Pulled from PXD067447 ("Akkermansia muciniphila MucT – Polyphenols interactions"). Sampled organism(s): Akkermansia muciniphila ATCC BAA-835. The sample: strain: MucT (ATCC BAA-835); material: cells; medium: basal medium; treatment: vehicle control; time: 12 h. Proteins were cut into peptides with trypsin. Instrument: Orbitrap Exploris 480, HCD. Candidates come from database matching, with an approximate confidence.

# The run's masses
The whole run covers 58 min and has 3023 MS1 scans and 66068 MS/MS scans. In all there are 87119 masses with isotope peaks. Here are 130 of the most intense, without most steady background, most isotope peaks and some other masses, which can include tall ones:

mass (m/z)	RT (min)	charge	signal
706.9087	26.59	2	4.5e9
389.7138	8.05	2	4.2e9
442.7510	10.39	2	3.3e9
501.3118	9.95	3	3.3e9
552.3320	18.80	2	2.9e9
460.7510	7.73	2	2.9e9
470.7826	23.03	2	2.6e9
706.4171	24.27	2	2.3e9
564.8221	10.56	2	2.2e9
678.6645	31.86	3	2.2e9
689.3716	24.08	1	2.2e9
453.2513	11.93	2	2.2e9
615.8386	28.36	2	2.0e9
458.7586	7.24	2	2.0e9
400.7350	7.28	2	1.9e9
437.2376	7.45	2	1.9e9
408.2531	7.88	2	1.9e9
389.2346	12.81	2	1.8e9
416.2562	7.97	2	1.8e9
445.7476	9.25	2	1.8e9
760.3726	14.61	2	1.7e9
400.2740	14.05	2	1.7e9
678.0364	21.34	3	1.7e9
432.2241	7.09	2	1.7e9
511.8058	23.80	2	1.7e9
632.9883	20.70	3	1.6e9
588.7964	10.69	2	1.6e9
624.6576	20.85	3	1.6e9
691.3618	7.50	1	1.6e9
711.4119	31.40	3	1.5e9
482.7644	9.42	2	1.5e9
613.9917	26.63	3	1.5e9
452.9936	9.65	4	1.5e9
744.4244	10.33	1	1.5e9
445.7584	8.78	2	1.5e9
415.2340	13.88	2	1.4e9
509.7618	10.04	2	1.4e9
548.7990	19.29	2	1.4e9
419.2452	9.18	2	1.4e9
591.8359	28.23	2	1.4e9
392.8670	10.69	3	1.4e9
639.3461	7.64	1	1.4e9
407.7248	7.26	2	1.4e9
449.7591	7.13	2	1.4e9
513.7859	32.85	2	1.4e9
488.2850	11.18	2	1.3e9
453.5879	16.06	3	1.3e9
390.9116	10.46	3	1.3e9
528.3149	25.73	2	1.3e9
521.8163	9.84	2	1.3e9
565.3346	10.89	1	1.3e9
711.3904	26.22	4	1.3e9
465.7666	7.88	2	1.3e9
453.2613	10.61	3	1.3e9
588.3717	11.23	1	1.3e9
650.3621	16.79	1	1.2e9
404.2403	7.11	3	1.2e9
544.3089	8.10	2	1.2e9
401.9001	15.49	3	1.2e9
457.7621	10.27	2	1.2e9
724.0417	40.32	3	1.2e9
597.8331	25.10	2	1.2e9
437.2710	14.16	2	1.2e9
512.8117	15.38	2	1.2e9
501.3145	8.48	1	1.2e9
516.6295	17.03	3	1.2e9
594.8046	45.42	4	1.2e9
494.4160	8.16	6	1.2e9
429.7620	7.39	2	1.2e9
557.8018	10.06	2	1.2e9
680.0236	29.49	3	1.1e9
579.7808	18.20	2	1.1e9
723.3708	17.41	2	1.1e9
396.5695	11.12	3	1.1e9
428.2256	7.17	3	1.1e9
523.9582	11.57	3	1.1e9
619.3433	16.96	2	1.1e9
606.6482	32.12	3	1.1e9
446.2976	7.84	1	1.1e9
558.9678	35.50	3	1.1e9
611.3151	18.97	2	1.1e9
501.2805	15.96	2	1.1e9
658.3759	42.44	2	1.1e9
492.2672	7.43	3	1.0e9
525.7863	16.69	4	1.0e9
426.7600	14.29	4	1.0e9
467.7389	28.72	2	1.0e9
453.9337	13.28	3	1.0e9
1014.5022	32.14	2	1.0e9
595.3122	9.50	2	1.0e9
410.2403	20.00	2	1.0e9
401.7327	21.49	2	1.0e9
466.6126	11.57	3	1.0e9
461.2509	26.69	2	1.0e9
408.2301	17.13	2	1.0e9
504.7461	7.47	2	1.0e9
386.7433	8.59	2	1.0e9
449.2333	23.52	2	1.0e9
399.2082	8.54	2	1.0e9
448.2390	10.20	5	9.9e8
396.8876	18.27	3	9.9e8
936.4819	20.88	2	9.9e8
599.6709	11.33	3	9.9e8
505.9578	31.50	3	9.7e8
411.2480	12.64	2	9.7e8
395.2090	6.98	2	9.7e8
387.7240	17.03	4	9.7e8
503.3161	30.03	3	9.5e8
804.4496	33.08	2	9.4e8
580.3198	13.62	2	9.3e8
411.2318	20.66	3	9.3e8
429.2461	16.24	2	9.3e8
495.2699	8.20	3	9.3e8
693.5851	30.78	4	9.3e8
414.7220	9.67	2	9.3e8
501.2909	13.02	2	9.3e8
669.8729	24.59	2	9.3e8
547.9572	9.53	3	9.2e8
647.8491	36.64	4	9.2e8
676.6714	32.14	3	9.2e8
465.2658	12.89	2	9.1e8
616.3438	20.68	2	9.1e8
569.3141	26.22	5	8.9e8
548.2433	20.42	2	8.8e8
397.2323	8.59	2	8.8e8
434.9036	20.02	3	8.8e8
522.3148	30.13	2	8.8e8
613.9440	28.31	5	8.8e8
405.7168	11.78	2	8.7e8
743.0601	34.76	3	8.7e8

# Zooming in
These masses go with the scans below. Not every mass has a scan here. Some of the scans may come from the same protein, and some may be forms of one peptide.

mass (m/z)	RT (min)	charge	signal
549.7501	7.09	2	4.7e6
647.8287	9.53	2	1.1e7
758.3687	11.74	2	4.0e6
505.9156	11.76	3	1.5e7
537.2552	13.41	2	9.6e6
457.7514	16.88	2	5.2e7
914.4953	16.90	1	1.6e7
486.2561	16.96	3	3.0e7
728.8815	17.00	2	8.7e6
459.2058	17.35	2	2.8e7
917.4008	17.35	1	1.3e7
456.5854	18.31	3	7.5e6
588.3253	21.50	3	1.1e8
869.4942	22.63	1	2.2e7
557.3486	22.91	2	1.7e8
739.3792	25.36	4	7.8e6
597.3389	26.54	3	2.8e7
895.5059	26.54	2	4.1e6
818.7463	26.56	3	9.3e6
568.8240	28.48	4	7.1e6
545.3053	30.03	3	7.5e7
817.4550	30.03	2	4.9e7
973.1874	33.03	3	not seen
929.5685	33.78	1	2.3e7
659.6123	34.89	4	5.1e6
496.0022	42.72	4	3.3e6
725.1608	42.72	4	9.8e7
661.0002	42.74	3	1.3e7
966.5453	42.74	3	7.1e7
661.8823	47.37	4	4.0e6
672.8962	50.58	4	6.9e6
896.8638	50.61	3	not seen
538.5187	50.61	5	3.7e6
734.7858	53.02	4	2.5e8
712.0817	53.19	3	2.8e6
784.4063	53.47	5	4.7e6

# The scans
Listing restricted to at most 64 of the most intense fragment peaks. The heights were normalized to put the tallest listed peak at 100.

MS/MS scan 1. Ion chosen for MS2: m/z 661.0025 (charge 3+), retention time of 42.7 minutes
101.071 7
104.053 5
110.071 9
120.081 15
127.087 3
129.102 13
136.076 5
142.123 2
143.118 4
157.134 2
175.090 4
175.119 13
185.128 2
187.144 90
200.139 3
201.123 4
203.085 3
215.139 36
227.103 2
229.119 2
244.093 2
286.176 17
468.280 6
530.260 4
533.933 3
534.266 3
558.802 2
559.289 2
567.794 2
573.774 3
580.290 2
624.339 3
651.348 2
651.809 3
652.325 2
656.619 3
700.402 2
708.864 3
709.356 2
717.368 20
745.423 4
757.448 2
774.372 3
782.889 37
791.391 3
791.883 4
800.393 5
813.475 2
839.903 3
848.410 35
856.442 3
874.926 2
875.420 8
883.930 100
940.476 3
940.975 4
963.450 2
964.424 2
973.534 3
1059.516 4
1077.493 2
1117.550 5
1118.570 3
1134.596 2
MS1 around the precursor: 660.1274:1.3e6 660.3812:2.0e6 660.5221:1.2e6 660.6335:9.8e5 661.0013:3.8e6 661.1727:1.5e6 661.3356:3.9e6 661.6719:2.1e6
Annotation: {"Imm-M": 104.053, "Imm-H": 110.071, "Imm-F": 120.081, "Imm-Y": 136.076, "LA-28 internal": 157.134, "AM-28 internal": 175.090, "y1": 175.119, "LA internal": 185.128, "a2": 187.144, "AM internal": 203.085, "b2": 215.139, "b3": 286.176, "y3": 468.280, "y8^2": 567.794, "y4-17": 580.290, "y9^2": 624.339, "y10-17^2": 651.348, "y11^2": 717.368, "y12-17^2": 774.372, "y12^2": 782.889, "y13-17^2": 839.903, "y13^2": 848.410, "y6-17": 856.442, "y14-18^2": 874.926, "y14-17^2": 875.420, "y14^2": 883.930, "y15^2": 940.476, "y15^2+i": 940.975, "y8-17": 1117.550}
Peptide matches:
1. TLAMMDAINFYIEHRR: near certain, 99%

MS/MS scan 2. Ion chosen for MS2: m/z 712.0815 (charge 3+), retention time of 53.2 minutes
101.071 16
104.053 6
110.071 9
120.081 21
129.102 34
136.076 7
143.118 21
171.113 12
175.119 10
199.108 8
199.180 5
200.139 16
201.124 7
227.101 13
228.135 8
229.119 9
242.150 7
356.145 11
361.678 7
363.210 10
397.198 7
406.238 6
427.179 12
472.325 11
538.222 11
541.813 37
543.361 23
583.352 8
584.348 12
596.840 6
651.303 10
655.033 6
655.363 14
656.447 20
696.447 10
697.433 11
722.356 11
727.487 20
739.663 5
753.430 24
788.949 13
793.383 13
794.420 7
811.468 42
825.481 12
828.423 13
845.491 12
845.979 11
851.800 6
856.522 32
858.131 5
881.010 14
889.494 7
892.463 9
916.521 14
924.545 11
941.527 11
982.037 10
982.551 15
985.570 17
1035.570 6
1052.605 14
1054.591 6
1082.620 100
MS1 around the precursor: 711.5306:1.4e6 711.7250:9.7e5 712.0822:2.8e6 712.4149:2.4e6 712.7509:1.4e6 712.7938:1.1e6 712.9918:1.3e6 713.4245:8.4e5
Annotation: {"Imm-Q": 101.071, "y1": 175.119, "PE-28 internal": 199.108, "a2": 200.139, "LD-28 internal": 201.124, "PE internal": 227.101, "b2": 228.135, "LD internal": 229.119, "LQ internal": 242.150, "PEE internal": 356.145, "b7^2": 406.238, "y4": 472.325, "y10^2": 541.813, "y5": 543.361, "b5": 583.352, "y11-18^2": 596.840, "y6": 656.447, "b6": 696.447, "y7": 727.487, "b7": 811.468, "y8": 856.522, "y16-18^2": 881.010, "b8": 924.545, "y9": 985.570, "b9": 1052.605, "y10": 1082.620}
Peptide matches:
1. NIKNLLDLQPEEAIAAILR: near certain, 99%

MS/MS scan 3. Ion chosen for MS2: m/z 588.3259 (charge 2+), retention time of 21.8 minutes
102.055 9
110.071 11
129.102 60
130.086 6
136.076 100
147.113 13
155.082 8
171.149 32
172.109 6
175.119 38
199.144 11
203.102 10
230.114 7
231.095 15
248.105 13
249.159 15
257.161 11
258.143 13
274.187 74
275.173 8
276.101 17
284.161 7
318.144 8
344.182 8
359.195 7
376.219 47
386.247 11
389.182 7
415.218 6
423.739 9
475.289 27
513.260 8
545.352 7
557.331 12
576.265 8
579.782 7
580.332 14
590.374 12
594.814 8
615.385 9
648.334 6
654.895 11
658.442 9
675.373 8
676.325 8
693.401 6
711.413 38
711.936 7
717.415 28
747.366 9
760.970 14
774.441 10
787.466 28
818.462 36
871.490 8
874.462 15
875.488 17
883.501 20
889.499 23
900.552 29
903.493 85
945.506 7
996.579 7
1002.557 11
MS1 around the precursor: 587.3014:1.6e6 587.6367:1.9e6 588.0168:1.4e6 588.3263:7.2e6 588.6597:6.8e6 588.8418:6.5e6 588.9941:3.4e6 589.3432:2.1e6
Annotation: none
Peptide matches: no confident match

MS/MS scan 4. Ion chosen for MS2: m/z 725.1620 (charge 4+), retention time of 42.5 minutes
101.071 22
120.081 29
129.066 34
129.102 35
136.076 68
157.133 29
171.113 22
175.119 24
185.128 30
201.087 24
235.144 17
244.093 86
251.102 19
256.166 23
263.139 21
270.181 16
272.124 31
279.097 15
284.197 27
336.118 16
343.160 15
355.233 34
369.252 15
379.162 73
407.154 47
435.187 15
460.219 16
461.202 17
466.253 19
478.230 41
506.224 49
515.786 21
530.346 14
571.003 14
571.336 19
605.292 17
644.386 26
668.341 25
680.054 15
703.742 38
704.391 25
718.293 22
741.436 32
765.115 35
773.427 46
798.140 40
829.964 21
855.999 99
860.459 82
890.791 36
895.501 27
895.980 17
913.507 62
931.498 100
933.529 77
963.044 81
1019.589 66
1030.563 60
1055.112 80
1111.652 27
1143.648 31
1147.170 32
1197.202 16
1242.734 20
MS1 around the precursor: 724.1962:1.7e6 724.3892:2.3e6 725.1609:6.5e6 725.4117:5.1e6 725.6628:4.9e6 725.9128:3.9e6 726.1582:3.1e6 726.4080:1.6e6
Annotation: {"a2": 101.071, "b2": 129.066, "Imm-Y": 136.076, "AL-28 internal": 157.133, "VA internal": 171.113, "y1": 175.119, "AL internal": 185.128, "YV-28 internal": 235.144, "b3": 244.093, "DY-28 internal": 251.102, "ALA internal": 256.166, "YV internal": 263.139, "VVA internal": 270.181, "DY internal": 279.097, "VAL internal": 284.197, "GDY internal": 336.118, "VALA internal": 355.233, "ALAI internal": 369.252, "a4": 379.162, "b4": 407.154, "GDYV internal": 435.187, "y9^2": 466.253, "a5": 478.230, "b5": 506.224, "y10^2": 515.786, "y5": 530.346, "y16^3": 571.003, "y16^3+i": 571.336, "b6": 605.292, "y6": 644.386, "y19^3": 680.054, "y20^3": 703.742, "y21^3": 741.436, "y22^3": 765.115, "y7": 773.427, "y23^3": 798.140, "y16^2": 855.999, "b9": 860.459, "y17^2": 913.507, "y9": 931.498, "y18^2": 963.044, "b20^2": 1019.589, "y10": 1030.563, "y20^2": 1055.112, "y21^2": 1111.652, "y11": 1143.648, "y22^2": 1147.170}
Peptide matches:
1. AGDYVVALAIVDPQKTLLVASENGLGKR: near certain, 99%

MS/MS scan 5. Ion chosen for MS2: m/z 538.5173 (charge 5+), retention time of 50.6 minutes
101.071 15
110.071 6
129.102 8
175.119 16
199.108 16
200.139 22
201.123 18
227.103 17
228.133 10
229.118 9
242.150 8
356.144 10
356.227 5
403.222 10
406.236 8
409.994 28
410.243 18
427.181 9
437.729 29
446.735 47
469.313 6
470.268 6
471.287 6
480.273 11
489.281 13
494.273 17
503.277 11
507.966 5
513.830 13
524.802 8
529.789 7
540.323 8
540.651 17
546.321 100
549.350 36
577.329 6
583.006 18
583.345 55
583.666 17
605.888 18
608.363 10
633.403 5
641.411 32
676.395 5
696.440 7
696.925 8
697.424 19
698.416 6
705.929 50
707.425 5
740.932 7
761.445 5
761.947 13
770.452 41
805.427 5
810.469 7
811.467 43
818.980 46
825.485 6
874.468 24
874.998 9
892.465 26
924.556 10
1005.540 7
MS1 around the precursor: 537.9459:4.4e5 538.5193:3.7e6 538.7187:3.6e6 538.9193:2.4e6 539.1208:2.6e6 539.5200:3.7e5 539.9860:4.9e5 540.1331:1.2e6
Compared with scan 2, this peptide measures about 554.33 Da heavier. The peaks in common include scan 2's b2, b6, b7, b7^2, b8 and y1. Shifted by that mass, divided by the ion's charge: scan 2's y10^2 to 818.980 (y14^2 here).
Annotation: {"Imm-Q": 101.071, "y1": 175.119, "PE-28 internal": 199.108, "a2": 200.139, "LD-28 internal": 201.123, "PE internal": 227.103, "b2": 228.133, "LD internal": 229.118, "LQ internal": 242.150, "PEE internal": 356.144, "b3": 356.227, "b7^2": 406.236, "PEEA internal": 427.181, "y7-18^2": 469.313, "b4": 470.268, "y8^2": 513.830, "y14^3": 546.321, "y9^2": 549.350, "y10^2": 605.888, "y11^2": 641.411, "b6": 696.440, "y12-18^2": 696.925, "y12-17^2": 697.424, "y12^2": 705.929, "y13-18^2": 761.445, "y13-17^2": 761.947, "y13^2": 770.452, "y14-17^2": 810.469, "b7": 811.467, "y14^2": 818.980, "b8": 924.556}
Peptide matches:
1. NIKNLLDLQPEEAIAAILRLERR: near certain, 99%

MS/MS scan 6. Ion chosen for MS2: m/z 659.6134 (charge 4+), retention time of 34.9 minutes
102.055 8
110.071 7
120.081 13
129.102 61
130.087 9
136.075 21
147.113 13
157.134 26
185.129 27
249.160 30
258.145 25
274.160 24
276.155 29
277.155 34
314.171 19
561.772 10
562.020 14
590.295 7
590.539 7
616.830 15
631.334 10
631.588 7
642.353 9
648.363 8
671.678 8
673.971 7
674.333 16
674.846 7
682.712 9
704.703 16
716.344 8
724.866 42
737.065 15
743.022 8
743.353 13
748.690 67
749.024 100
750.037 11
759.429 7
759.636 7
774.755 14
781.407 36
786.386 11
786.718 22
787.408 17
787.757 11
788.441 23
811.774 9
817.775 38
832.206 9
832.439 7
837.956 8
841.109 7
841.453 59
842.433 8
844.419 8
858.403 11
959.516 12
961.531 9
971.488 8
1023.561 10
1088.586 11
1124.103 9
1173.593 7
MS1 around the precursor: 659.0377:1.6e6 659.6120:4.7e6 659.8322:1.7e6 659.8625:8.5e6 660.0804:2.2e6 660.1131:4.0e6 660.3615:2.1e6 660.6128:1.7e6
Annotation: {"Imm-E": 102.055, "y1-18": 129.102, "y1-17": 130.087, "Imm-Y": 136.075, "y1": 147.113, "a2": 157.134, "b2": 185.129, "LY-28 internal": 249.160, "y2-18": 258.145, "y2": 276.155, "LY internal": 277.155, "b3": 314.171, "y11^2": 616.830, "y12^2": 674.333, "y18^3": 682.712, "y13-17^2": 716.344, "y13^2": 724.866, "y19^3": 737.065, "y20^3": 774.755, "y14^2": 781.407, "y21^3": 817.775, "y15^2": 837.956, "y22^3": 841.453, "y7-18": 844.419, "y17^2": 959.516, "b8": 961.531, "y18^2": 1023.561}
Peptide matches:
1. IAELYKDKILTDISGIRDLSDEK: near certain, 99%

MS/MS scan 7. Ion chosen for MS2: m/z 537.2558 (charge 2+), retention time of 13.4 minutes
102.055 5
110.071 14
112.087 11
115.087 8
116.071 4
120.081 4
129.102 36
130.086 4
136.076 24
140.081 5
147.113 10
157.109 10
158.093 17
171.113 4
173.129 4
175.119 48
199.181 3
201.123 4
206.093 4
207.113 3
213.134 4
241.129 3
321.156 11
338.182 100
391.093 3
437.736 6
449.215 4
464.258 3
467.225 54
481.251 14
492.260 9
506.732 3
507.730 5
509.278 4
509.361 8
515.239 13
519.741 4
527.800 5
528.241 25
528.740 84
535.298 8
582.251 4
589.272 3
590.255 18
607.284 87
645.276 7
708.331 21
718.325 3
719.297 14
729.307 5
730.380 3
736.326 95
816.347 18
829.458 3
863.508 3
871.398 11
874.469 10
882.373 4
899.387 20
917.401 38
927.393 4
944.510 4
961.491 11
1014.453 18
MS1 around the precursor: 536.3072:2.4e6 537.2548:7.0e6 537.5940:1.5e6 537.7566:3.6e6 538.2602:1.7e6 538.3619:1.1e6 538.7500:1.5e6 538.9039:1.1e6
Annotation: {"Imm-E": 102.055, "Imm-R-17": 112.087, "Imm-F": 120.081, "Imm-Y": 136.076, "y1-18": 157.109, "y1-17": 158.093, "y1": 175.119, "b2-17": 241.129, "y2-17": 321.156, "y2": 338.182, "y3-18": 449.215, "a4": 464.258, "y3": 467.225, "b4": 492.260, "precursor-17^2": 528.740, "y4": 582.251, "b5-18": 589.272, "b5-17": 590.255, "b5": 607.284, "a6": 708.331, "b6-17": 719.297, "b6": 736.326, "y6": 816.347, "a7": 871.398, "b7": 899.387, "y7": 917.401}
Peptide matches:
1. RTSFDEYR: near certain, 99%

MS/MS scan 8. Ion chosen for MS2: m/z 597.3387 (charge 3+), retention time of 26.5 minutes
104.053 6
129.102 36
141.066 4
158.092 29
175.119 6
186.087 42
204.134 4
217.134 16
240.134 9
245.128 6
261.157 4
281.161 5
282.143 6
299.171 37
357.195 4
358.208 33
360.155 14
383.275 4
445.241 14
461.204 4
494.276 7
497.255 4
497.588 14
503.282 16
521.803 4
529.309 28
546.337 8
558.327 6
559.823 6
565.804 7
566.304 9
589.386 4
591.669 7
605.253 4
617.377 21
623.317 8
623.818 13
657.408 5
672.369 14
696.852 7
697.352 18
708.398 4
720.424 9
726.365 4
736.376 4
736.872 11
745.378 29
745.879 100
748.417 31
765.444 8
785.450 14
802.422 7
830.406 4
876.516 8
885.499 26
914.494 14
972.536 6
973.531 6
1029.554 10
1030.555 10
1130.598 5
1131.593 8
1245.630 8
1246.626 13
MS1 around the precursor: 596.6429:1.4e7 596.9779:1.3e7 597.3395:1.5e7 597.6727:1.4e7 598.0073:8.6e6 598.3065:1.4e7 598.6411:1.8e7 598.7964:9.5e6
Annotation: {"Imm-M": 104.053, "y1-18": 129.102, "y2": 204.134, "y3": 261.157, "y4": 358.208, "b3": 383.275, "y5": 445.241, "b8-18^2": 494.276, "b8^2": 503.282, "y10^2": 521.803, "b4-17": 529.309, "b4": 546.337, "y6": 558.327, "b9^2": 559.823, "a5": 589.386, "b5": 617.377, "y7": 672.369, "a6": 720.424, "b6": 748.417, "y8": 785.450, "b7": 876.516, "y9": 914.494}
Peptide matches:
1. RILYAMKELNLSPGGK: near certain, 99%
Likely co-fragmented peptide: NAIPFDTGSPMKPSGIR [z=3] - y1 175.119, b2 186.087, b3 299.171, y6 657.408, y8 885.499, y9 972.536, y10 1029.554, y11 1130.598, y12 1245.630

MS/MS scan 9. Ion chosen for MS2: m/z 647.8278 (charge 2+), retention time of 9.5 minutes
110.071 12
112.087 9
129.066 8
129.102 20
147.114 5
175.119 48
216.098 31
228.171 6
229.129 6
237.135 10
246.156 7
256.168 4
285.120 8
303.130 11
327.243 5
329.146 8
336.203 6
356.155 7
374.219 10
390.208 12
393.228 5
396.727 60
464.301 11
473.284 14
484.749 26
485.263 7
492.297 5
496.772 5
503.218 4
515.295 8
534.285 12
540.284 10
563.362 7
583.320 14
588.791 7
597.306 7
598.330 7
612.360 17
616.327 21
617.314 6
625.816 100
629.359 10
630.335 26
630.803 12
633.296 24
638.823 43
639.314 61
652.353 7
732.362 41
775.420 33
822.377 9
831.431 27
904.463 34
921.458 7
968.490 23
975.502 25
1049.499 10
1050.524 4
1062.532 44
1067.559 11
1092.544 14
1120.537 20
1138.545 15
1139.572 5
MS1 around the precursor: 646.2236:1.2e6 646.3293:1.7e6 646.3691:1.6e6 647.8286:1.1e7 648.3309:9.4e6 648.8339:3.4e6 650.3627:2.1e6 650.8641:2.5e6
Annotation: {"Imm-R-17": 112.087, "y1": 175.119, "b2": 216.098, "y2-17": 229.129, "y2": 246.156, "b3-18": 285.120, "b3": 303.130, "b4-18": 356.155, "y3": 374.219, "y6^2": 396.727, "y4": 473.284, "y8^2": 496.772, "b5": 503.218, "y9^2": 540.284, "y10-17^2": 588.791, "y10^2": 597.306, "y5-17": 612.360, "precursor-18^2": 638.823, "precursor-17^2": 639.314, "y6-17": 775.420, "b7": 822.377, "y7-17": 904.463, "b8": 921.458, "y8-17": 975.502, "b9": 1049.499, "y9-17": 1062.532, "a10": 1092.544, "b10": 1120.537}
Peptide matches:
1. TNSAEYRVQAR: near certain, 99%
Likely co-fragmented peptide: VKVHVVGADGTGR [z=2] - b2 228.171, b3 327.243, y4 390.208, b4 464.301, y7 633.296, y8 732.362, y9 831.431, y10 968.490, y11 1067.559

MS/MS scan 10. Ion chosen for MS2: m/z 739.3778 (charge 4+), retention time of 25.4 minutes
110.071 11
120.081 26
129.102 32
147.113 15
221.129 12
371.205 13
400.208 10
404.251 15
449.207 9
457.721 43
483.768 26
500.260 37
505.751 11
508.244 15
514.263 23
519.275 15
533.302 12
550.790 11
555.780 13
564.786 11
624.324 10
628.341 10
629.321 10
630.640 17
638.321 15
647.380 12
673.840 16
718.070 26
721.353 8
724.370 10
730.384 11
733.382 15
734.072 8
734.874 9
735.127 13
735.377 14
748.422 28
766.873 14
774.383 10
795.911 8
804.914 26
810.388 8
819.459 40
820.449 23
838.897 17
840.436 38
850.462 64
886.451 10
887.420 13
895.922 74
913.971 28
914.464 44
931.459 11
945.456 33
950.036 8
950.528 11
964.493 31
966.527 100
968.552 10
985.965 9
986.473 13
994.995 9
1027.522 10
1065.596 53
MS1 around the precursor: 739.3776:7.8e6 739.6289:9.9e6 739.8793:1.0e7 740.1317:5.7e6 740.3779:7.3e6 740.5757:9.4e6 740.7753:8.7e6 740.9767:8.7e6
Annotation: {"b2-17^2": 120.081, "y1-18": 129.102, "y1": 147.113, "b3": 371.205, "b7^2": 400.208, "y4": 404.251, "b8-17^2": 449.207, "b8^2": 457.721, "y9^2": 483.768, "b9-17^2": 505.751, "b9^2": 514.263, "y5": 519.275, "y10^2": 533.302, "b10-18^2": 555.780, "b10^2": 564.786, "b5": 628.341, "b11-18^2": 629.321, "b18^3": 630.640, "b11^2": 638.321, "y6": 647.380, "b12^2": 673.840, "precursor-18^4": 734.874, "precursor-17^4": 735.127, "precursor-17^4+i": 735.377, "y7": 748.422, "b14^2": 766.873, "y16-18^2": 795.911, "y16^2": 804.914, "b15^2": 810.388, "y8": 819.459, "b16^2": 838.897, "y17^2": 840.436, "b17^2": 895.922, "y18^2": 913.971, "y18^2+i": 914.464, "b18^2": 945.456, "y19^2": 964.493, "y9": 966.527, "b19-17^2": 986.473, "b19^2": 994.995, "b9": 1027.522, "y10": 1065.596}
Peptide matches:
1. RVDEKGNDITFAEGSGNVVFATKDGTVK: near certain, 99%

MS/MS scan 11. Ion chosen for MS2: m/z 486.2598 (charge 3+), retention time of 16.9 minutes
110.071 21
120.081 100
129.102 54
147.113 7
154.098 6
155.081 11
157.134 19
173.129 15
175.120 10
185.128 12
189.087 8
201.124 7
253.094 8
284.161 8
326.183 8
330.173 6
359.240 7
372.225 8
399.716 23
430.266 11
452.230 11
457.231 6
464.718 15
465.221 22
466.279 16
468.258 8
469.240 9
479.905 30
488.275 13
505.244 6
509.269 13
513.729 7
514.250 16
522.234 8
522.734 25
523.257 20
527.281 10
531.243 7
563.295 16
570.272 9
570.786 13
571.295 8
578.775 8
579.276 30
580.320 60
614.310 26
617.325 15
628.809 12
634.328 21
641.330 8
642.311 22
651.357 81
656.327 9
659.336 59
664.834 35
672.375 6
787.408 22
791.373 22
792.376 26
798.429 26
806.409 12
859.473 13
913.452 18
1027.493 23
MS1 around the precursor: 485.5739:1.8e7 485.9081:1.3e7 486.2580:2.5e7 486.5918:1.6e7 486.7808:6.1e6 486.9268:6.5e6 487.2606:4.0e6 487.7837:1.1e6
Annotation: {"Imm-F": 120.081, "y1-18": 129.102, "y1": 147.113, "SL-28 internal": 173.129, "TS internal": 189.087, "SL internal": 201.124, "y5^2": 326.183, "b6^2": 330.173, "y6^2": 399.716, "b4": 430.266, "y7^2": 457.231, "y3": 466.279, "y8-18^2": 505.244, "y8^2": 514.250, "b5-17": 527.281, "y4-17": 563.295, "y4": 580.320, "y10^2": 614.310, "y5-17": 634.328, "b6-18": 641.330, "b6-17": 642.311, "y5": 651.357, "y11-17^2": 656.327, "b6": 659.336, "y11^2": 664.834, "y6": 798.429, "b7": 806.409, "y7": 913.452, "y8": 1027.493}
Peptide matches:
1. KTSLNDFANYRK: near certain, 99%

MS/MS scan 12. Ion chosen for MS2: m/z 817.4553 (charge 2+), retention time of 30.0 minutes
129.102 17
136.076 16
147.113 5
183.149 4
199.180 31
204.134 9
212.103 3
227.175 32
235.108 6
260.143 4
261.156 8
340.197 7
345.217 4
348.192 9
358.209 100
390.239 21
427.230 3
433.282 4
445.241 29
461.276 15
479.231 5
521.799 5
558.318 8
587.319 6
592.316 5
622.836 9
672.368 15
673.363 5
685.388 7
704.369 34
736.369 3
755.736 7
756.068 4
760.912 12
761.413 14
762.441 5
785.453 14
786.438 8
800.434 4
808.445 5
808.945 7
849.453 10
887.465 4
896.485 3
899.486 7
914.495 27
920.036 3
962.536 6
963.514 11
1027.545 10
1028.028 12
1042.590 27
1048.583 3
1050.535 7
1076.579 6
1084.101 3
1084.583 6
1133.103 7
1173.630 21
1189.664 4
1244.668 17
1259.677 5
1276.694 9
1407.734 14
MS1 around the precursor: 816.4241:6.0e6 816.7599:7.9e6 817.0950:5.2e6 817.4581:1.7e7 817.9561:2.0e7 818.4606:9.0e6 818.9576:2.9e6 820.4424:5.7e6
Relative to scan 8, this peptide measures about 156.10 Da lighter. Shared peaks include scan 8's y2, y3, y4, y5, y7, y8, y9 and y10^2. Shifted by that mass: that scan's b3 to 227.175 (b2 here), b4 to 390.239 (b3 here), b5 to 461.276 (b4 here), b6 to 592.316 (b5 here).
Annotation: {"y1-18": 129.102, "Imm-Y": 136.076, "y1": 147.113, "a2": 199.180, "y2": 204.134, "PGG internal": 212.103, "b2": 227.175, "YA internal": 235.108, "MK internal": 260.143, "y3": 261.156, "y4-18": 340.197, "LYA internal": 348.192, "y4": 358.209, "b3": 390.239, "y5-18": 427.230, "a4": 433.282, "y5": 445.241, "b4": 461.276, "LYAM internal": 479.231, "y10^2": 521.799, "y11^2": 587.319, "b5": 592.316, "y12^2": 622.836, "y7": 672.368, "y13^2": 704.369, "y14^2": 760.912, "y14^2+i": 761.413, "y8": 785.453, "precursor-18^2": 808.445, "precursor-17^2": 808.945, "b7": 849.453, "y9-18": 896.485, "y9": 914.495, "b8": 962.536, "y10": 1042.590, "a9": 1048.583, "b9": 1076.579, "y11": 1173.630, "b10": 1189.664, "y12": 1244.668, "b11-17": 1259.677, "b11": 1276.694, "y13": 1407.734}
Peptide matches:
1. ILYAMKELNLSPGGK: near certain, 99%

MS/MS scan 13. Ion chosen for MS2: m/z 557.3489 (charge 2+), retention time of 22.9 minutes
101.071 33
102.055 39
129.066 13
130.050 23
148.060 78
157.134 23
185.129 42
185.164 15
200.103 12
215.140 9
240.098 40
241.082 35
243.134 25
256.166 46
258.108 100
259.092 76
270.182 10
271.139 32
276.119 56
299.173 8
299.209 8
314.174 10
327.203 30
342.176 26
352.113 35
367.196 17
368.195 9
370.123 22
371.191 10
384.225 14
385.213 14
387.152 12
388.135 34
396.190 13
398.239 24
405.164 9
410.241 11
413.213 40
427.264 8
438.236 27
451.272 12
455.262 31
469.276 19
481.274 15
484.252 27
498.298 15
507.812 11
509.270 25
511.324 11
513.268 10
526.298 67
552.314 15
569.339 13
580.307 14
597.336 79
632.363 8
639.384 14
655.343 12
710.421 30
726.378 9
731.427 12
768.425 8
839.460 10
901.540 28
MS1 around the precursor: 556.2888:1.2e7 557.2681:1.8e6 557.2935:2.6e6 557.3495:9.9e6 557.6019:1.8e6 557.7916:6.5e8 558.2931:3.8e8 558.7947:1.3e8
Annotation: {"Imm-E": 102.055, "a2": 185.164, "b3": 270.182, "y8^2": 451.272, "y9^2": 507.812, "y5": 632.363, "y6": 731.427, "y8": 901.540}
Peptide matches:
1. VLGIVKDELK: very likely, 90%
Likely co-fragmented peptide: LAAAQAALEQE [z=2] - y1 148.060, b2 185.129, b3 256.166, y2 276.119, b4 327.203, y3 405.164, b5 455.262, b6 526.298, b7 597.336, b8 710.421, b9 839.460

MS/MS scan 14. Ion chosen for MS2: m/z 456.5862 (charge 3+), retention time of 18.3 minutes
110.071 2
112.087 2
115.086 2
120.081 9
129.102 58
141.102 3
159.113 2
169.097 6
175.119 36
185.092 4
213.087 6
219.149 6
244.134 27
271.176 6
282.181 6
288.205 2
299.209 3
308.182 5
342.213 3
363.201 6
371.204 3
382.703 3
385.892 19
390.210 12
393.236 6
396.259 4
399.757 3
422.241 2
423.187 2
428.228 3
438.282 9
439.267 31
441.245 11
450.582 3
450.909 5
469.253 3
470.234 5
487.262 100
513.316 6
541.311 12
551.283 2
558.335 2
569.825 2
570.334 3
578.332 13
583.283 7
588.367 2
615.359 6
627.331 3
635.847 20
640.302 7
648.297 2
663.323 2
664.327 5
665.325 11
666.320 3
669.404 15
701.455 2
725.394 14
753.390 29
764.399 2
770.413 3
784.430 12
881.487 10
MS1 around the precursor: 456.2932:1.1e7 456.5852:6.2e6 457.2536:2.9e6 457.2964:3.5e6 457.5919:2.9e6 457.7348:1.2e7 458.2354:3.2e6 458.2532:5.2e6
Annotation: {"Imm-R-17": 112.087, "y1": 175.119, "a2": 185.092, "b2": 213.087, "y4^2": 244.134, "GLK internal": 299.209, "y5^2": 308.182, "DVR internal": 371.204, "y10^3": 385.892, "y3": 390.210, "y7^2": 393.236, "GLKP internal": 396.259, "VRDG internal": 428.228, "b8^2": 441.245, "precursor-18^3": 450.582, "precursor-17^3": 450.909, "y4-18": 469.253, "y4-17": 470.234, "y4": 487.262, "y10-17^2": 569.825, "y10^2": 578.332, "b5": 583.283, "y5": 615.359, "y11-17^2": 627.331, "y11^2": 635.847, "b6": 640.302, "a7": 725.394, "b7": 753.390, "b8": 881.487}
Peptide matches:
1. PDVRDGLKPSQR: near certain, 99%

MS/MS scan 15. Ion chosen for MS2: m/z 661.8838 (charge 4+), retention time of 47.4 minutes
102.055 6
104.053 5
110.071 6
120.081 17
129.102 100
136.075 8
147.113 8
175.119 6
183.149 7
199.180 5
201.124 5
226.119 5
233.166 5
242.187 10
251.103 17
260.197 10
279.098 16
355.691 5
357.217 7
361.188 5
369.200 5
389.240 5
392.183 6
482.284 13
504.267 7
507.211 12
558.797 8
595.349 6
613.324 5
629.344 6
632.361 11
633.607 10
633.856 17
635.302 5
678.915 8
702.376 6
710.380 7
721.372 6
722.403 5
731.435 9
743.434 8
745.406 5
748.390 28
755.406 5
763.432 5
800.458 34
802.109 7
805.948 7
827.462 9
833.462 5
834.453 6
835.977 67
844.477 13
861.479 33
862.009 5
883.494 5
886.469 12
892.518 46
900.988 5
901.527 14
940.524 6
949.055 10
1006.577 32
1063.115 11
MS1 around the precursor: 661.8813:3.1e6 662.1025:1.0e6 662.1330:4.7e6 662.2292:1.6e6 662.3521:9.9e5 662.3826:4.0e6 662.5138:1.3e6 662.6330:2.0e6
Relative to scan 13, the neutral mass is about 1530.82 Da heavier. Shared peaks include that scan's y5, y6 and y8.
Annotation: {"Imm-E": 102.055, "y1-18": 129.102, "Imm-Y": 136.075, "y1": 147.113, "b2": 242.187, "DY-28 internal": 251.103, "y2": 260.197, "DY internal": 279.098, "b3": 357.217, "y3": 389.240, "DYL internal": 392.183, "y4": 504.267, "DYLD internal": 507.211, "y16^3": 595.349, "y5": 632.361, "y22^4": 633.607, "y22^4+i": 633.856, "y12^2": 678.915, "y6": 731.435, "y13^2": 743.434, "b6": 748.390, "y20^3": 763.432, "y14^2": 800.458, "y15-17^2": 827.462, "b22^3": 833.462, "y15^2": 835.977, "y22^3": 844.477, "b7": 861.479, "y16^2": 892.518, "b16^2": 900.988, "y8": 901.527, "y17^2": 949.055, "y18^2": 1006.577, "y19^2": 1063.115}
Peptide matches:
1. IKDYLDILANESRVLGIVKDELK: very likely, 90%

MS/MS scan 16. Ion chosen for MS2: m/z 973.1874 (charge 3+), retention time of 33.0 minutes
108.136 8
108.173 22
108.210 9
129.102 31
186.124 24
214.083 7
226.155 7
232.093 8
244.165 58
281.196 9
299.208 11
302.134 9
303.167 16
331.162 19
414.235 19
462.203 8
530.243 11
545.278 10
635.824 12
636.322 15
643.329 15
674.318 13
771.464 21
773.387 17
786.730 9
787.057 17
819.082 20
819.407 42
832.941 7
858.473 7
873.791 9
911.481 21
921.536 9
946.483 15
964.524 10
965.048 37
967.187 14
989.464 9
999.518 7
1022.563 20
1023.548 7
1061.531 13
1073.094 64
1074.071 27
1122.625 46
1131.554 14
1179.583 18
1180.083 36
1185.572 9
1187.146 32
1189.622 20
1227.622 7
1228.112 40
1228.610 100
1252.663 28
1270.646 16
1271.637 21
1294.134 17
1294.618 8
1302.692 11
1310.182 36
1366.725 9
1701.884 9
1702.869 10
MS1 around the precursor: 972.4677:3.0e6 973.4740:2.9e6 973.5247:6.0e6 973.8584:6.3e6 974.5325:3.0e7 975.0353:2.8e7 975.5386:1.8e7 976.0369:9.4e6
Annotation: {"b2": 186.124, "b3-18": 281.196, "b3": 299.208, "b4": 414.235, "b10-17^2": 530.243, "b5": 545.278, "b6": 674.318, "y13^2": 771.464, "b7": 773.387, "y23^3": 873.791, "y24^3": 911.481, "y16^2": 921.536, "y17^2": 965.048, "precursor-18^3": 967.187, "b9": 989.464, "y18^2": 1022.563, "y19^2": 1073.094, "y20^2": 1122.625, "y21^2": 1187.146, "y22^2": 1252.663, "y23^2": 1310.182, "y24^2": 1366.725}
Peptide matches:
1. GKIDMEVTDSGKDLLIIREVPYGVNR: very likely, 90%

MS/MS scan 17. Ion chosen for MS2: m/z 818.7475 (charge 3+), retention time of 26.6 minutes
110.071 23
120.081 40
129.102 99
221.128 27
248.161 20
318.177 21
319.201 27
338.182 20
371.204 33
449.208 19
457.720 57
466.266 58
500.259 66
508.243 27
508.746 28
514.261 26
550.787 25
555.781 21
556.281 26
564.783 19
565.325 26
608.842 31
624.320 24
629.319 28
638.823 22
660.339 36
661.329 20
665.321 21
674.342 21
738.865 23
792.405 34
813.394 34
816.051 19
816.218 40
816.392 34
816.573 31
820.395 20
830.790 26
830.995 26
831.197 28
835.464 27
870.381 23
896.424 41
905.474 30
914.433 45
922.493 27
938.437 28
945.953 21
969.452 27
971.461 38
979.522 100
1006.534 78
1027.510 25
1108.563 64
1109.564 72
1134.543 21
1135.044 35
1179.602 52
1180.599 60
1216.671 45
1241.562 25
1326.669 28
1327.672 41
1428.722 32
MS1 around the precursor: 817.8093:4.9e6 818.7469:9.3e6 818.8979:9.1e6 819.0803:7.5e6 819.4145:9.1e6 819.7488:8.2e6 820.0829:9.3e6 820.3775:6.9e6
Compared with scan 10, the neutral mass is about 500.26 Da lighter. Recurring here: that scan's b3, b8^2, b9, b9^2 and b10^2. Moved by the same mass: that scan's y7 to 248.161 (y2 here), y8 to 319.201 (y3 here), y9 to 466.266 (y4 here).
Annotation: {"b2-17^2": 120.081, "y1-18": 129.102, "y2": 248.161, "y3": 319.201, "b3": 371.204, "b8-17^2": 449.208, "b8^2": 457.720, "y4": 466.266, "b9^2": 514.261, "b10-18^2": 555.781, "b10-18^2+i": 556.281, "b10^2": 564.783, "b11-18^2": 629.319, "b12-17^2": 665.321, "y8": 835.464, "b8-18": 896.424, "y9-17": 905.474, "b8": 914.433, "y9": 922.493, "y10": 979.522, "b9": 1027.510, "y11": 1108.563, "y11+i": 1109.564, "y12": 1179.602, "y12+i": 1180.599, "y13": 1326.669, "y13+i": 1327.672}
Peptide matches:
1. RVDEKGNDITFAEGSGNVVFATK: near certain, 99%
Likely co-fragmented peptide: SIHSVECNVGTNPITIETGKMAR [z=3] - b3 338.182, y7 792.405, b8 870.381, b9 969.452, y9 1006.534, y11 1216.671, b12 1241.562

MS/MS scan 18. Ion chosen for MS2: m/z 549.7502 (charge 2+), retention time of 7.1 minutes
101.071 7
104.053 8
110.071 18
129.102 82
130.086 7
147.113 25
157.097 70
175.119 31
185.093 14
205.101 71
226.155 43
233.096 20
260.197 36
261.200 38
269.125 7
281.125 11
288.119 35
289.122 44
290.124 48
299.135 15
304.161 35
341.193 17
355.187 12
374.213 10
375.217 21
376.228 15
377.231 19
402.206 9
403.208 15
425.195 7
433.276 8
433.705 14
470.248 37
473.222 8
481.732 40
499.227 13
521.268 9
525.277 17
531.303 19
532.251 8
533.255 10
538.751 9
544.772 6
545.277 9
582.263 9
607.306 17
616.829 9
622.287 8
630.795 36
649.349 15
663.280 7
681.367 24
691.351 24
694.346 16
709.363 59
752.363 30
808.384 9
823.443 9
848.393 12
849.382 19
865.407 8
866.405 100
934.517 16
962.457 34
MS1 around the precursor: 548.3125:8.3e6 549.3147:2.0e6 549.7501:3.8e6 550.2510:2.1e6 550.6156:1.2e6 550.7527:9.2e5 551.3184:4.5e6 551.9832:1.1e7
Annotation: {"Imm-M": 104.053, "y1-18": 129.102, "y1-17": 130.086, "y1": 147.113, "a2": 205.101, "b2": 233.096, "y8-17^2": 425.195, "y4": 433.276, "y8^2": 433.705, "y9^2": 499.227, "y6": 649.349, "y7": 752.363, "y8-18": 848.393, "y8-17": 849.382, "y8": 866.405}
Peptide matches:
1. TMNCTDKTGK: near certain, 99%

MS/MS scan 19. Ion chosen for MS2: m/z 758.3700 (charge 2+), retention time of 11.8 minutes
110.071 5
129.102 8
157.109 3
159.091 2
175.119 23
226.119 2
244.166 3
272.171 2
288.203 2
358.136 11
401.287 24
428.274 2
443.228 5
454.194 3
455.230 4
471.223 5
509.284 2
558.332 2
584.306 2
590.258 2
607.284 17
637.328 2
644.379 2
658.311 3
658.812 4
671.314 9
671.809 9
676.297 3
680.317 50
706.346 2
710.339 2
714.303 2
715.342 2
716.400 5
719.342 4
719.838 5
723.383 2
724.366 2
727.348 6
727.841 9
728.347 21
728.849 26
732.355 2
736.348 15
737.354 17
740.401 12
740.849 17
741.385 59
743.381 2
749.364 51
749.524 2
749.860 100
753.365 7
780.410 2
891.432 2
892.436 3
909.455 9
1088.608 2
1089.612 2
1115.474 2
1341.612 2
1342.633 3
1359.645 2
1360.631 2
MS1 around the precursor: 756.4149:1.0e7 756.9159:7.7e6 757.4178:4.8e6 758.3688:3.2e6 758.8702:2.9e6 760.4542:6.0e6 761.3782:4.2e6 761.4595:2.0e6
Relative to scan 7, this peptide measures about 442.23 Da heavier. Shared peaks include that scan's b5 and y1. Shifted by that mass: scan 7's b7 to 1341.612 (b11 here), y2 to 780.410 (y6 here), y3 to 909.455 (y7 here), y7 to 1359.645 (y11 here).
Annotation: {"y1-18": 157.109, "y1": 175.119, "y7^2": 455.230, "b5-17": 590.258, "b5": 607.284, "b11^2": 671.314, "y11-17^2": 671.809, "y11^2": 680.317, "precursor-18^2": 749.364, "precursor-17^2": 749.860, "y6": 780.410, "y7-18": 891.432, "y7-17": 892.436, "y7": 909.455, "b11": 1341.612, "y11": 1359.645}
Peptide matches:
1. RTSFDEYRTQGR: very likely, 90%

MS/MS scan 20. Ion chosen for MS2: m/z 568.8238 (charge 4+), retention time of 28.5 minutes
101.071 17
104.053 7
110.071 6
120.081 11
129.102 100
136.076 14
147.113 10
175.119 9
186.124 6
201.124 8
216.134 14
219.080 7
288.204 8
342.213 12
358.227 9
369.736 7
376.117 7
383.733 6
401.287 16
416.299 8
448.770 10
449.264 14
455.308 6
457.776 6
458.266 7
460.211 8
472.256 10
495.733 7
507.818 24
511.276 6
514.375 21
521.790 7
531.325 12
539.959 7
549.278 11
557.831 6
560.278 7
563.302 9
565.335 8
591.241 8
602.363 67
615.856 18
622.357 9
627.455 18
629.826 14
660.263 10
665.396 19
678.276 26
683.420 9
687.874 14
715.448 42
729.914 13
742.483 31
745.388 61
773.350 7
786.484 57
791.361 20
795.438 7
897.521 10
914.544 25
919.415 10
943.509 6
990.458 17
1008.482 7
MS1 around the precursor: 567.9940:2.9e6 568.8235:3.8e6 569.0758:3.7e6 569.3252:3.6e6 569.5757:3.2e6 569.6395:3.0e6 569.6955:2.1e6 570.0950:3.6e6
Annotation: {"Imm-M": 104.053, "y1": 175.119, "y2": 288.204, "b6^2": 342.213, "DME internal": 376.117, "y3": 401.287, "b4": 455.308, "b8^2": 472.256, "y9^2": 507.818, "y4": 514.375, "b9^2": 521.790, "b15^3": 549.278, "b10-18^2": 563.302, "y10^2": 565.335, "y11^2": 615.856, "y5": 627.455, "b11^2": 629.826, "y12^2": 665.396, "b6": 683.420, "y13^2": 729.914, "y6": 742.483, "y14^2": 795.438, "b8": 943.509}
Peptide matches:
1. IRGKIDMEVTDSGKDLLIIR: near certain, 99%
Likely co-fragmented peptide: SKDMESIQAIADRIK [z=3] - y1 147.113, b2 216.134, y3 416.299, y4 531.325, b5 591.241, y5 602.363, b6 678.276, y6 715.448, y7 786.484, b7 791.361, y8 914.544, b8 919.415, b9 990.458

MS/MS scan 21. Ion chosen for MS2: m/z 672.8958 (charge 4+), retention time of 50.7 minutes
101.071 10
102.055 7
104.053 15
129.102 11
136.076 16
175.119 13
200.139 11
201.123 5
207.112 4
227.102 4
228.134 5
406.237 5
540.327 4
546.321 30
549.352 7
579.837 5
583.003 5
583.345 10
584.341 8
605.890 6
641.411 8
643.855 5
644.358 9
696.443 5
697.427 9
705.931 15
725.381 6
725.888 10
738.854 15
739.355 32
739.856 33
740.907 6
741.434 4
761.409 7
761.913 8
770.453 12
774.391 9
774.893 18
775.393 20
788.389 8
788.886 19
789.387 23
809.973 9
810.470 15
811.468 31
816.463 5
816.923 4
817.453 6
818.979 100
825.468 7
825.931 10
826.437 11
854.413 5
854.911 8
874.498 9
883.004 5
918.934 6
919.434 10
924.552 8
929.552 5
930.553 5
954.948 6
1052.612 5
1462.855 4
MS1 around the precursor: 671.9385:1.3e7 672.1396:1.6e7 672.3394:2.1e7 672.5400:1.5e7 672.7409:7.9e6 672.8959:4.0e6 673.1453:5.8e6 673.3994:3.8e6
Same neutral mass as scan 5, in a different charge state and at about the same time. Recurring here: scan 5's y1, y9^2, y10^2, y11^2, y12^2, y13^2, y14^2 and y14^3.
Annotation: {"Imm-Q": 101.071, "Imm-E": 102.055, "y1": 175.119, "a2": 200.139, "PE internal": 227.102, "b2": 228.134, "b7^2": 406.237, "y14^3": 546.321, "y9^2": 549.352, "y10^2": 605.890, "y11^2": 641.411, "b6": 696.443, "y12^2": 705.931, "y13^2": 770.453, "y14-18^2": 809.973, "y14-17^2": 810.470, "b7": 811.468, "y14^2": 818.979, "y15-17^2": 874.498, "y15^2": 883.004, "b8": 924.552, "y16-18^2": 930.553, "b9": 1052.612}
Peptide matches:
1. NIKNLLDLQPEEAIAAILRLERR: near certain, 99%

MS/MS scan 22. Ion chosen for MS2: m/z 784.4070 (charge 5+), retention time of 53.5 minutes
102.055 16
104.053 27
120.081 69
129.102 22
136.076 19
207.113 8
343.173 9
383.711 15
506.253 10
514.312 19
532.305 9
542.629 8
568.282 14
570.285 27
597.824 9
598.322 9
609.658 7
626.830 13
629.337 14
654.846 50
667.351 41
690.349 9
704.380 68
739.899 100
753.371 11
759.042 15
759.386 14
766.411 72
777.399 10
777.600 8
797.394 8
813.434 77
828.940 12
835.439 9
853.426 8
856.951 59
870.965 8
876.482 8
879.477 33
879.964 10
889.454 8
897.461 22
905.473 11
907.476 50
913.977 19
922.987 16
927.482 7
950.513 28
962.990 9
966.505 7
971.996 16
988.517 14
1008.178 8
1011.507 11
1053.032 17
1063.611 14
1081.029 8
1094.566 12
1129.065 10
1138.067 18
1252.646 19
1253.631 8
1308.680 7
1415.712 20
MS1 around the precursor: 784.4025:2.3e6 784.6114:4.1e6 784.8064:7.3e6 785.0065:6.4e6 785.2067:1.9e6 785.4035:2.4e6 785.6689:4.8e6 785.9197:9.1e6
Annotation: {"Imm-E": 102.055, "Imm-M": 104.053, "Imm-F": 120.081, "y1-18": 129.102, "Imm-Y": 136.076, "b3": 343.173, "b7^2": 383.711, "b9^2": 506.253, "y4": 514.312, "y9^2": 532.305, "y14^3": 542.629, "b5": 568.282, "b10^2": 570.285, "y10^2": 597.824, "y10^2+i": 598.322, "b11^2": 626.830, "y5": 629.337, "y11^2": 654.846, "b6": 667.351, "y12^2": 704.380, "y13^2": 739.899, "y14^2": 813.434, "b14^2": 828.940, "y15^2": 856.951, "b15-17^2": 870.965, "y7": 879.477, "y23^3": 889.454, "b8": 897.461, "y16^2": 907.476, "b16-18^2": 913.977, "b16^2": 922.987, "y8": 950.513, "y17-18^2": 962.990, "y17^2": 971.996, "b17^2": 988.517, "b9": 1011.507, "b18^2": 1053.032, "y9": 1063.611, "y19^2": 1081.029, "b20-18^2": 1138.067, "b11": 1252.646, "y11": 1308.680, "b12": 1415.712}
Peptide matches:
1. DARPQVVMNQLYKLTSMETSFAVNMLAIHDNRPK: near certain, 99%

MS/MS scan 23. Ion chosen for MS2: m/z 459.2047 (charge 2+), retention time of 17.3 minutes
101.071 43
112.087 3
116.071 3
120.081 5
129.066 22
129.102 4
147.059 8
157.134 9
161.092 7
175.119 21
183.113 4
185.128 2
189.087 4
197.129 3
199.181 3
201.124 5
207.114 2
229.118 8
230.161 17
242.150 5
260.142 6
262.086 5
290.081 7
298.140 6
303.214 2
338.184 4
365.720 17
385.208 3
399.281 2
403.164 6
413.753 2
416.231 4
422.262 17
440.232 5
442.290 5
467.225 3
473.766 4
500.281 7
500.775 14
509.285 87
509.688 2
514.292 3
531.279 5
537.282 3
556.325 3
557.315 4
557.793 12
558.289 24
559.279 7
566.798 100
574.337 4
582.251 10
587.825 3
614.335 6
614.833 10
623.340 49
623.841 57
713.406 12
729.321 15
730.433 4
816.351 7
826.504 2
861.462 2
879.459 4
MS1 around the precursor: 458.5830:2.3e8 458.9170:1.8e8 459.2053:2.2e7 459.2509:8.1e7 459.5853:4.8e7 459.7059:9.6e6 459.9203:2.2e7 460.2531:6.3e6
Relative to scan 7, the neutral mass is about 156.10 Da lighter. The peaks in common include that scan's y1, y2, y3, y4 and y6.
Annotation: {"Imm-R-17": 112.087, "Imm-F": 120.081, "a2": 161.092, "y1": 175.119, "b2": 189.087, "y2": 338.184, "y3": 467.225, "y4": 582.251, "y5": 729.321, "y6": 816.351}
Peptide matches:
1. TSFDEYR: very likely, 90%

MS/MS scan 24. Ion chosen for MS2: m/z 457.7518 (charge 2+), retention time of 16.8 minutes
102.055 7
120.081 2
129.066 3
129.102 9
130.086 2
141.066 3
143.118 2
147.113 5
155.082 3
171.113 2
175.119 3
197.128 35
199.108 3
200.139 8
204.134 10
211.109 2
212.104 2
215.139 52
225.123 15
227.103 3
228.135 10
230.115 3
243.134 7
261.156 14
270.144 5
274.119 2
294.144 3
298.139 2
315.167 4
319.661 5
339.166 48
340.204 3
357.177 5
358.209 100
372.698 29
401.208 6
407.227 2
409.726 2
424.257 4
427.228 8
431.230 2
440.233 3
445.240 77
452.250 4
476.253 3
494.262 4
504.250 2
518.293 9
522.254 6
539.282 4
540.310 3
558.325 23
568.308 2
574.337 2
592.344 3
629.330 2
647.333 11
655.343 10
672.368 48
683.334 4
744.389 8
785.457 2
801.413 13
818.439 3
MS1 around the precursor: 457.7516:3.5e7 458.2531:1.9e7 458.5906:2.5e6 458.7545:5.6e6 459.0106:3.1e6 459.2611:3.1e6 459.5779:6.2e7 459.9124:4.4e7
Against scan 12, this peptide measures about 719.41 Da lighter. Recurring here: scan 12's y1, y2, y3, y4, y5, y7 and y8. Shifted by that mass: that scan's b8 to 243.134 (b2 here), b9 to 357.177 (b3 here).
Annotation: {"a1": 102.055, "y1-18": 129.102, "y1-17": 130.086, "y1": 147.113, "PG internal": 155.082, "LN-28 internal": 200.139, "y2": 204.134, "PGG internal": 212.104, "a2": 215.139, "b2-18": 225.123, "LN internal": 228.135, "b2": 243.134, "y3": 261.156, "NLS internal": 315.167, "b3-18": 339.166, "b3": 357.177, "y4": 358.209, "y5-18": 427.228, "y5": 445.240, "b4-18": 452.250, "b5-18": 539.282, "y6-18": 540.310, "y6": 558.325, "y7-17": 655.343, "y7": 672.368, "y8": 785.457}
Peptide matches:
1. ELNLSPGGK: near certain, 99%
Likely co-fragmented peptide: LGPEEITR [z=2] - b2 171.113, y1 175.119, y4 518.293, y5 647.333, y6 744.389, y7 801.413

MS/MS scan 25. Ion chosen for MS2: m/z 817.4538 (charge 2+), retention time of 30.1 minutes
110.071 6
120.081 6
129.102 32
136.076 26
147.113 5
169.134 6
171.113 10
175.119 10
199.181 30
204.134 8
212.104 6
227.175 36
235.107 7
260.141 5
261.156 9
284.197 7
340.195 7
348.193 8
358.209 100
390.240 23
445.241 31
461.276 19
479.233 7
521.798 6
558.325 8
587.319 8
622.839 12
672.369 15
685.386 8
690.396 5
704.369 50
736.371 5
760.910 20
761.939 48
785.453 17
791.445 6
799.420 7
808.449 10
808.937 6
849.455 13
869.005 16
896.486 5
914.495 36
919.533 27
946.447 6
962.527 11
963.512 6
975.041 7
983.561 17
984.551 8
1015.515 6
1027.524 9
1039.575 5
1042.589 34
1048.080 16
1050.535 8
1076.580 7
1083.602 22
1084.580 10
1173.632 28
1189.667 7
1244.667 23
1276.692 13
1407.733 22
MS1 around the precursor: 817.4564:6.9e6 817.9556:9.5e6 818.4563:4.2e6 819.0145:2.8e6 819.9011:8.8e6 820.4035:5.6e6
The same precursor as scan 12 and at about the same time. The peaks in common include scan 12's y10^2, y11, y11^2, y12, y12^2, y13, y13^2 and y14^2.
Annotation: {"y1-18": 129.102, "Imm-Y": 136.076, "y1": 147.113, "a2": 199.181, "y2": 204.134, "PGG internal": 212.104, "b2": 227.175, "YA internal": 235.107, "MK internal": 260.141, "y3": 261.156, "LYA internal": 348.193, "y4": 358.209, "b3": 390.240, "y5": 445.241, "b4": 461.276, "LYAM internal": 479.233, "y10^2": 521.798, "y6": 558.325, "y11^2": 587.319, "y12^2": 622.839, "y7": 672.369, "y13^2": 704.369, "y14^2": 760.910, "y8": 785.453, "precursor-18^2": 808.449, "precursor-17^2": 808.937, "b7": 849.455, "y9-18": 896.486, "y9": 914.495, "y10": 1042.589, "b9": 1076.580, "y11": 1173.632, "b10": 1189.667, "y12": 1244.667, "b11": 1276.692, "y13": 1407.733}
Peptide matches:
1. ILYAMKELNLSPGGK: near certain, 99%

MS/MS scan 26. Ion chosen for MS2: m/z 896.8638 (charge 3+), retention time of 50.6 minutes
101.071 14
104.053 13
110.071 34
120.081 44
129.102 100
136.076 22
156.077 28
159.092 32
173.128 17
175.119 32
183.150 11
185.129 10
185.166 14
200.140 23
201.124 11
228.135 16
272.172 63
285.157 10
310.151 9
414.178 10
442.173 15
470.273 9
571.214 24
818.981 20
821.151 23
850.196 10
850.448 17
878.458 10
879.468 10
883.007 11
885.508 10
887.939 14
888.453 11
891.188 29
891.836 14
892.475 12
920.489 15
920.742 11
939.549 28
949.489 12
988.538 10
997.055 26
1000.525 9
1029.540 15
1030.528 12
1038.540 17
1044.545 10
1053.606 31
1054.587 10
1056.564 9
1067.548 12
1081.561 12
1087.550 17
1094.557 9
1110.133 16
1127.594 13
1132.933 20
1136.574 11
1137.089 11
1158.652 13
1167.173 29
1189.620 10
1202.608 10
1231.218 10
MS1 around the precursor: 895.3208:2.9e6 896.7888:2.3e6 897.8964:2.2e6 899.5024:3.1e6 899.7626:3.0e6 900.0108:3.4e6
Same neutral mass as scan 21, at another charge and at about the same time. Recurring here: scan 21's b2, y1, y14^2 and y15^2.
Annotation: {"Imm-Q": 101.071, "y1": 175.119, "a2": 200.140, "b2": 228.135, "b4": 470.273, "y14^2": 818.981, "y21^3": 821.151, "y15^2": 883.007, "precursor-17^3": 891.188, "y16^2": 939.549, "y17^2": 997.055, "y18^2": 1053.606, "y20-17^2": 1158.652, "y20^2": 1167.173, "y21^2": 1231.218}
Peptide matches:
1. NIKNLLDLQPEEAIAAILRLERR: very likely, 90%

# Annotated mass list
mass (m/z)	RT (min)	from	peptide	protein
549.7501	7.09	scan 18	TMNCTDKTGK	DNA topoisomerase (ATP-hydrolyzing) (B2URM6)
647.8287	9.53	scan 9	TNSAEYRVQAR	DNA topoisomerase (ATP-hydrolyzing) (B2URM6)
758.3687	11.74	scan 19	RTSFDEYRTQGR	DNA topoisomerase (ATP-hydrolyzing) (B2URM6)
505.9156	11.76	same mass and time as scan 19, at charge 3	RTSFDEYRTQGR	DNA topoisomerase (ATP-hydrolyzing) (B2URM6)
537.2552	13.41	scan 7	RTSFDEYR	DNA topoisomerase (ATP-hydrolyzing) (B2URM6)
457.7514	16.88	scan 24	ELNLSPGGK	DNA topoisomerase (ATP-hydrolyzing) (B2URM6)
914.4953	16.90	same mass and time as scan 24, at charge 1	ELNLSPGGK	DNA topoisomerase (ATP-hydrolyzing) (B2URM6)
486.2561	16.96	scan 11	KTSLNDFANYRK	DNA topoisomerase (ATP-hydrolyzing) (B2URM6)
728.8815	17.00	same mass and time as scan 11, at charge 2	KTSLNDFANYRK	DNA topoisomerase (ATP-hydrolyzing) (B2URM6)
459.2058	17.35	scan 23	TSFDEYR	DNA topoisomerase (ATP-hydrolyzing) (B2URM6)
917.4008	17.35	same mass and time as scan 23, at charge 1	TSFDEYR	DNA topoisomerase (ATP-hydrolyzing) (B2URM6)
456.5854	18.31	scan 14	PDVRDGLKPSQR	DNA topoisomerase (ATP-hydrolyzing) (B2URM6)
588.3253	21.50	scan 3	no label	-
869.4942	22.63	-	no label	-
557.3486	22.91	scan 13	VLGIVKDELK	DNA topoisomerase (ATP-hydrolyzing) (B2URM6)
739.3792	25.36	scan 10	RVDEKGNDITFAEGSGNVVFATKDGTVK	DNA topoisomerase (ATP-hydrolyzing) (B2URM6)
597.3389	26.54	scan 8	RILYAMKELNLSPGGK	DNA topoisomerase (ATP-hydrolyzing) (B2URM6)
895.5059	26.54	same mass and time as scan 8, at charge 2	RILYAMKELNLSPGGK	DNA topoisomerase (ATP-hydrolyzing) (B2URM6)
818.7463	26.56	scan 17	RVDEKGNDITFAEGSGNVVFATK	DNA topoisomerase (ATP-hydrolyzing) (B2URM6)
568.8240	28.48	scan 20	IRGKIDMEVTDSGKDLLIIR	DNA topoisomerase (ATP-hydrolyzing) (B2URM6)
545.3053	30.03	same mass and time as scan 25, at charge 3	ILYAMKELNLSPGGK	DNA topoisomerase (ATP-hydrolyzing) (B2URM6)
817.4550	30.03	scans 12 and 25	ILYAMKELNLSPGGK	DNA topoisomerase (ATP-hydrolyzing) (B2URM6)
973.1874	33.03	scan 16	GKIDMEVTDSGKDLLIIREVPYGVNR	DNA topoisomerase (ATP-hydrolyzing) (B2URM6)
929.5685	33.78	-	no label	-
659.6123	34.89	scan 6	IAELYKDKILTDISGIRDLSDEK	DNA topoisomerase (ATP-hydrolyzing) (B2URM6)
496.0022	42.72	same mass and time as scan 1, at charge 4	TLAMMDAINFYIEHRR	DNA topoisomerase (ATP-hydrolyzing) (B2URM6)
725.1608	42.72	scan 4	AGDYVVALAIVDPQKTLLVASENGLGKR	DNA topoisomerase (ATP-hydrolyzing) (B2URM6)
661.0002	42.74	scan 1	TLAMMDAINFYIEHRR	DNA topoisomerase (ATP-hydrolyzing) (B2URM6)
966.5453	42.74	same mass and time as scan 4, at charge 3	AGDYVVALAIVDPQKTLLVASENGLGKR	DNA topoisomerase (ATP-hydrolyzing) (B2URM6)
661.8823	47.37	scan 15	IKDYLDILANESRVLGIVKDELK	DNA topoisomerase (ATP-hydrolyzing) (B2URM6)
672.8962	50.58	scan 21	NIKNLLDLQPEEAIAAILRLERR	DNA topoisomerase (ATP-hydrolyzing) (B2URM6)
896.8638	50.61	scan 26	NIKNLLDLQPEEAIAAILRLERR	DNA topoisomerase (ATP-hydrolyzing) (B2URM6)
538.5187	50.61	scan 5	NIKNLLDLQPEEAIAAILRLERR	DNA topoisomerase (ATP-hydrolyzing) (B2URM6)
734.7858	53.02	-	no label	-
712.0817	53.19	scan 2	NIKNLLDLQPEEAIAAILR	DNA topoisomerase (ATP-hydrolyzing) (B2URM6)
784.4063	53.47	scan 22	DARPQVVMNQLYKLTSMETSFAVNMLAIHDNRPK	DNA topoisomerase (ATP-hydrolyzing) (B2URM6)

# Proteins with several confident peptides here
- Scans 1, 2, 4, 5, 6, 7, 8, 9, 10, 11, 12, 13, 14, 15, 16, 17, 18, 19, 20, 21, 22, 23, 24, 25 and 26: 22 peptides of DNA topoisomerase (ATP-hydrolyzing) (Amuc_1286, B2URM6). These scans cover residues 33-60, 240-267, 274-296, 306-355, 471-493, 538-548, 610-671, 731-769 and 776-785 of its 873 residues.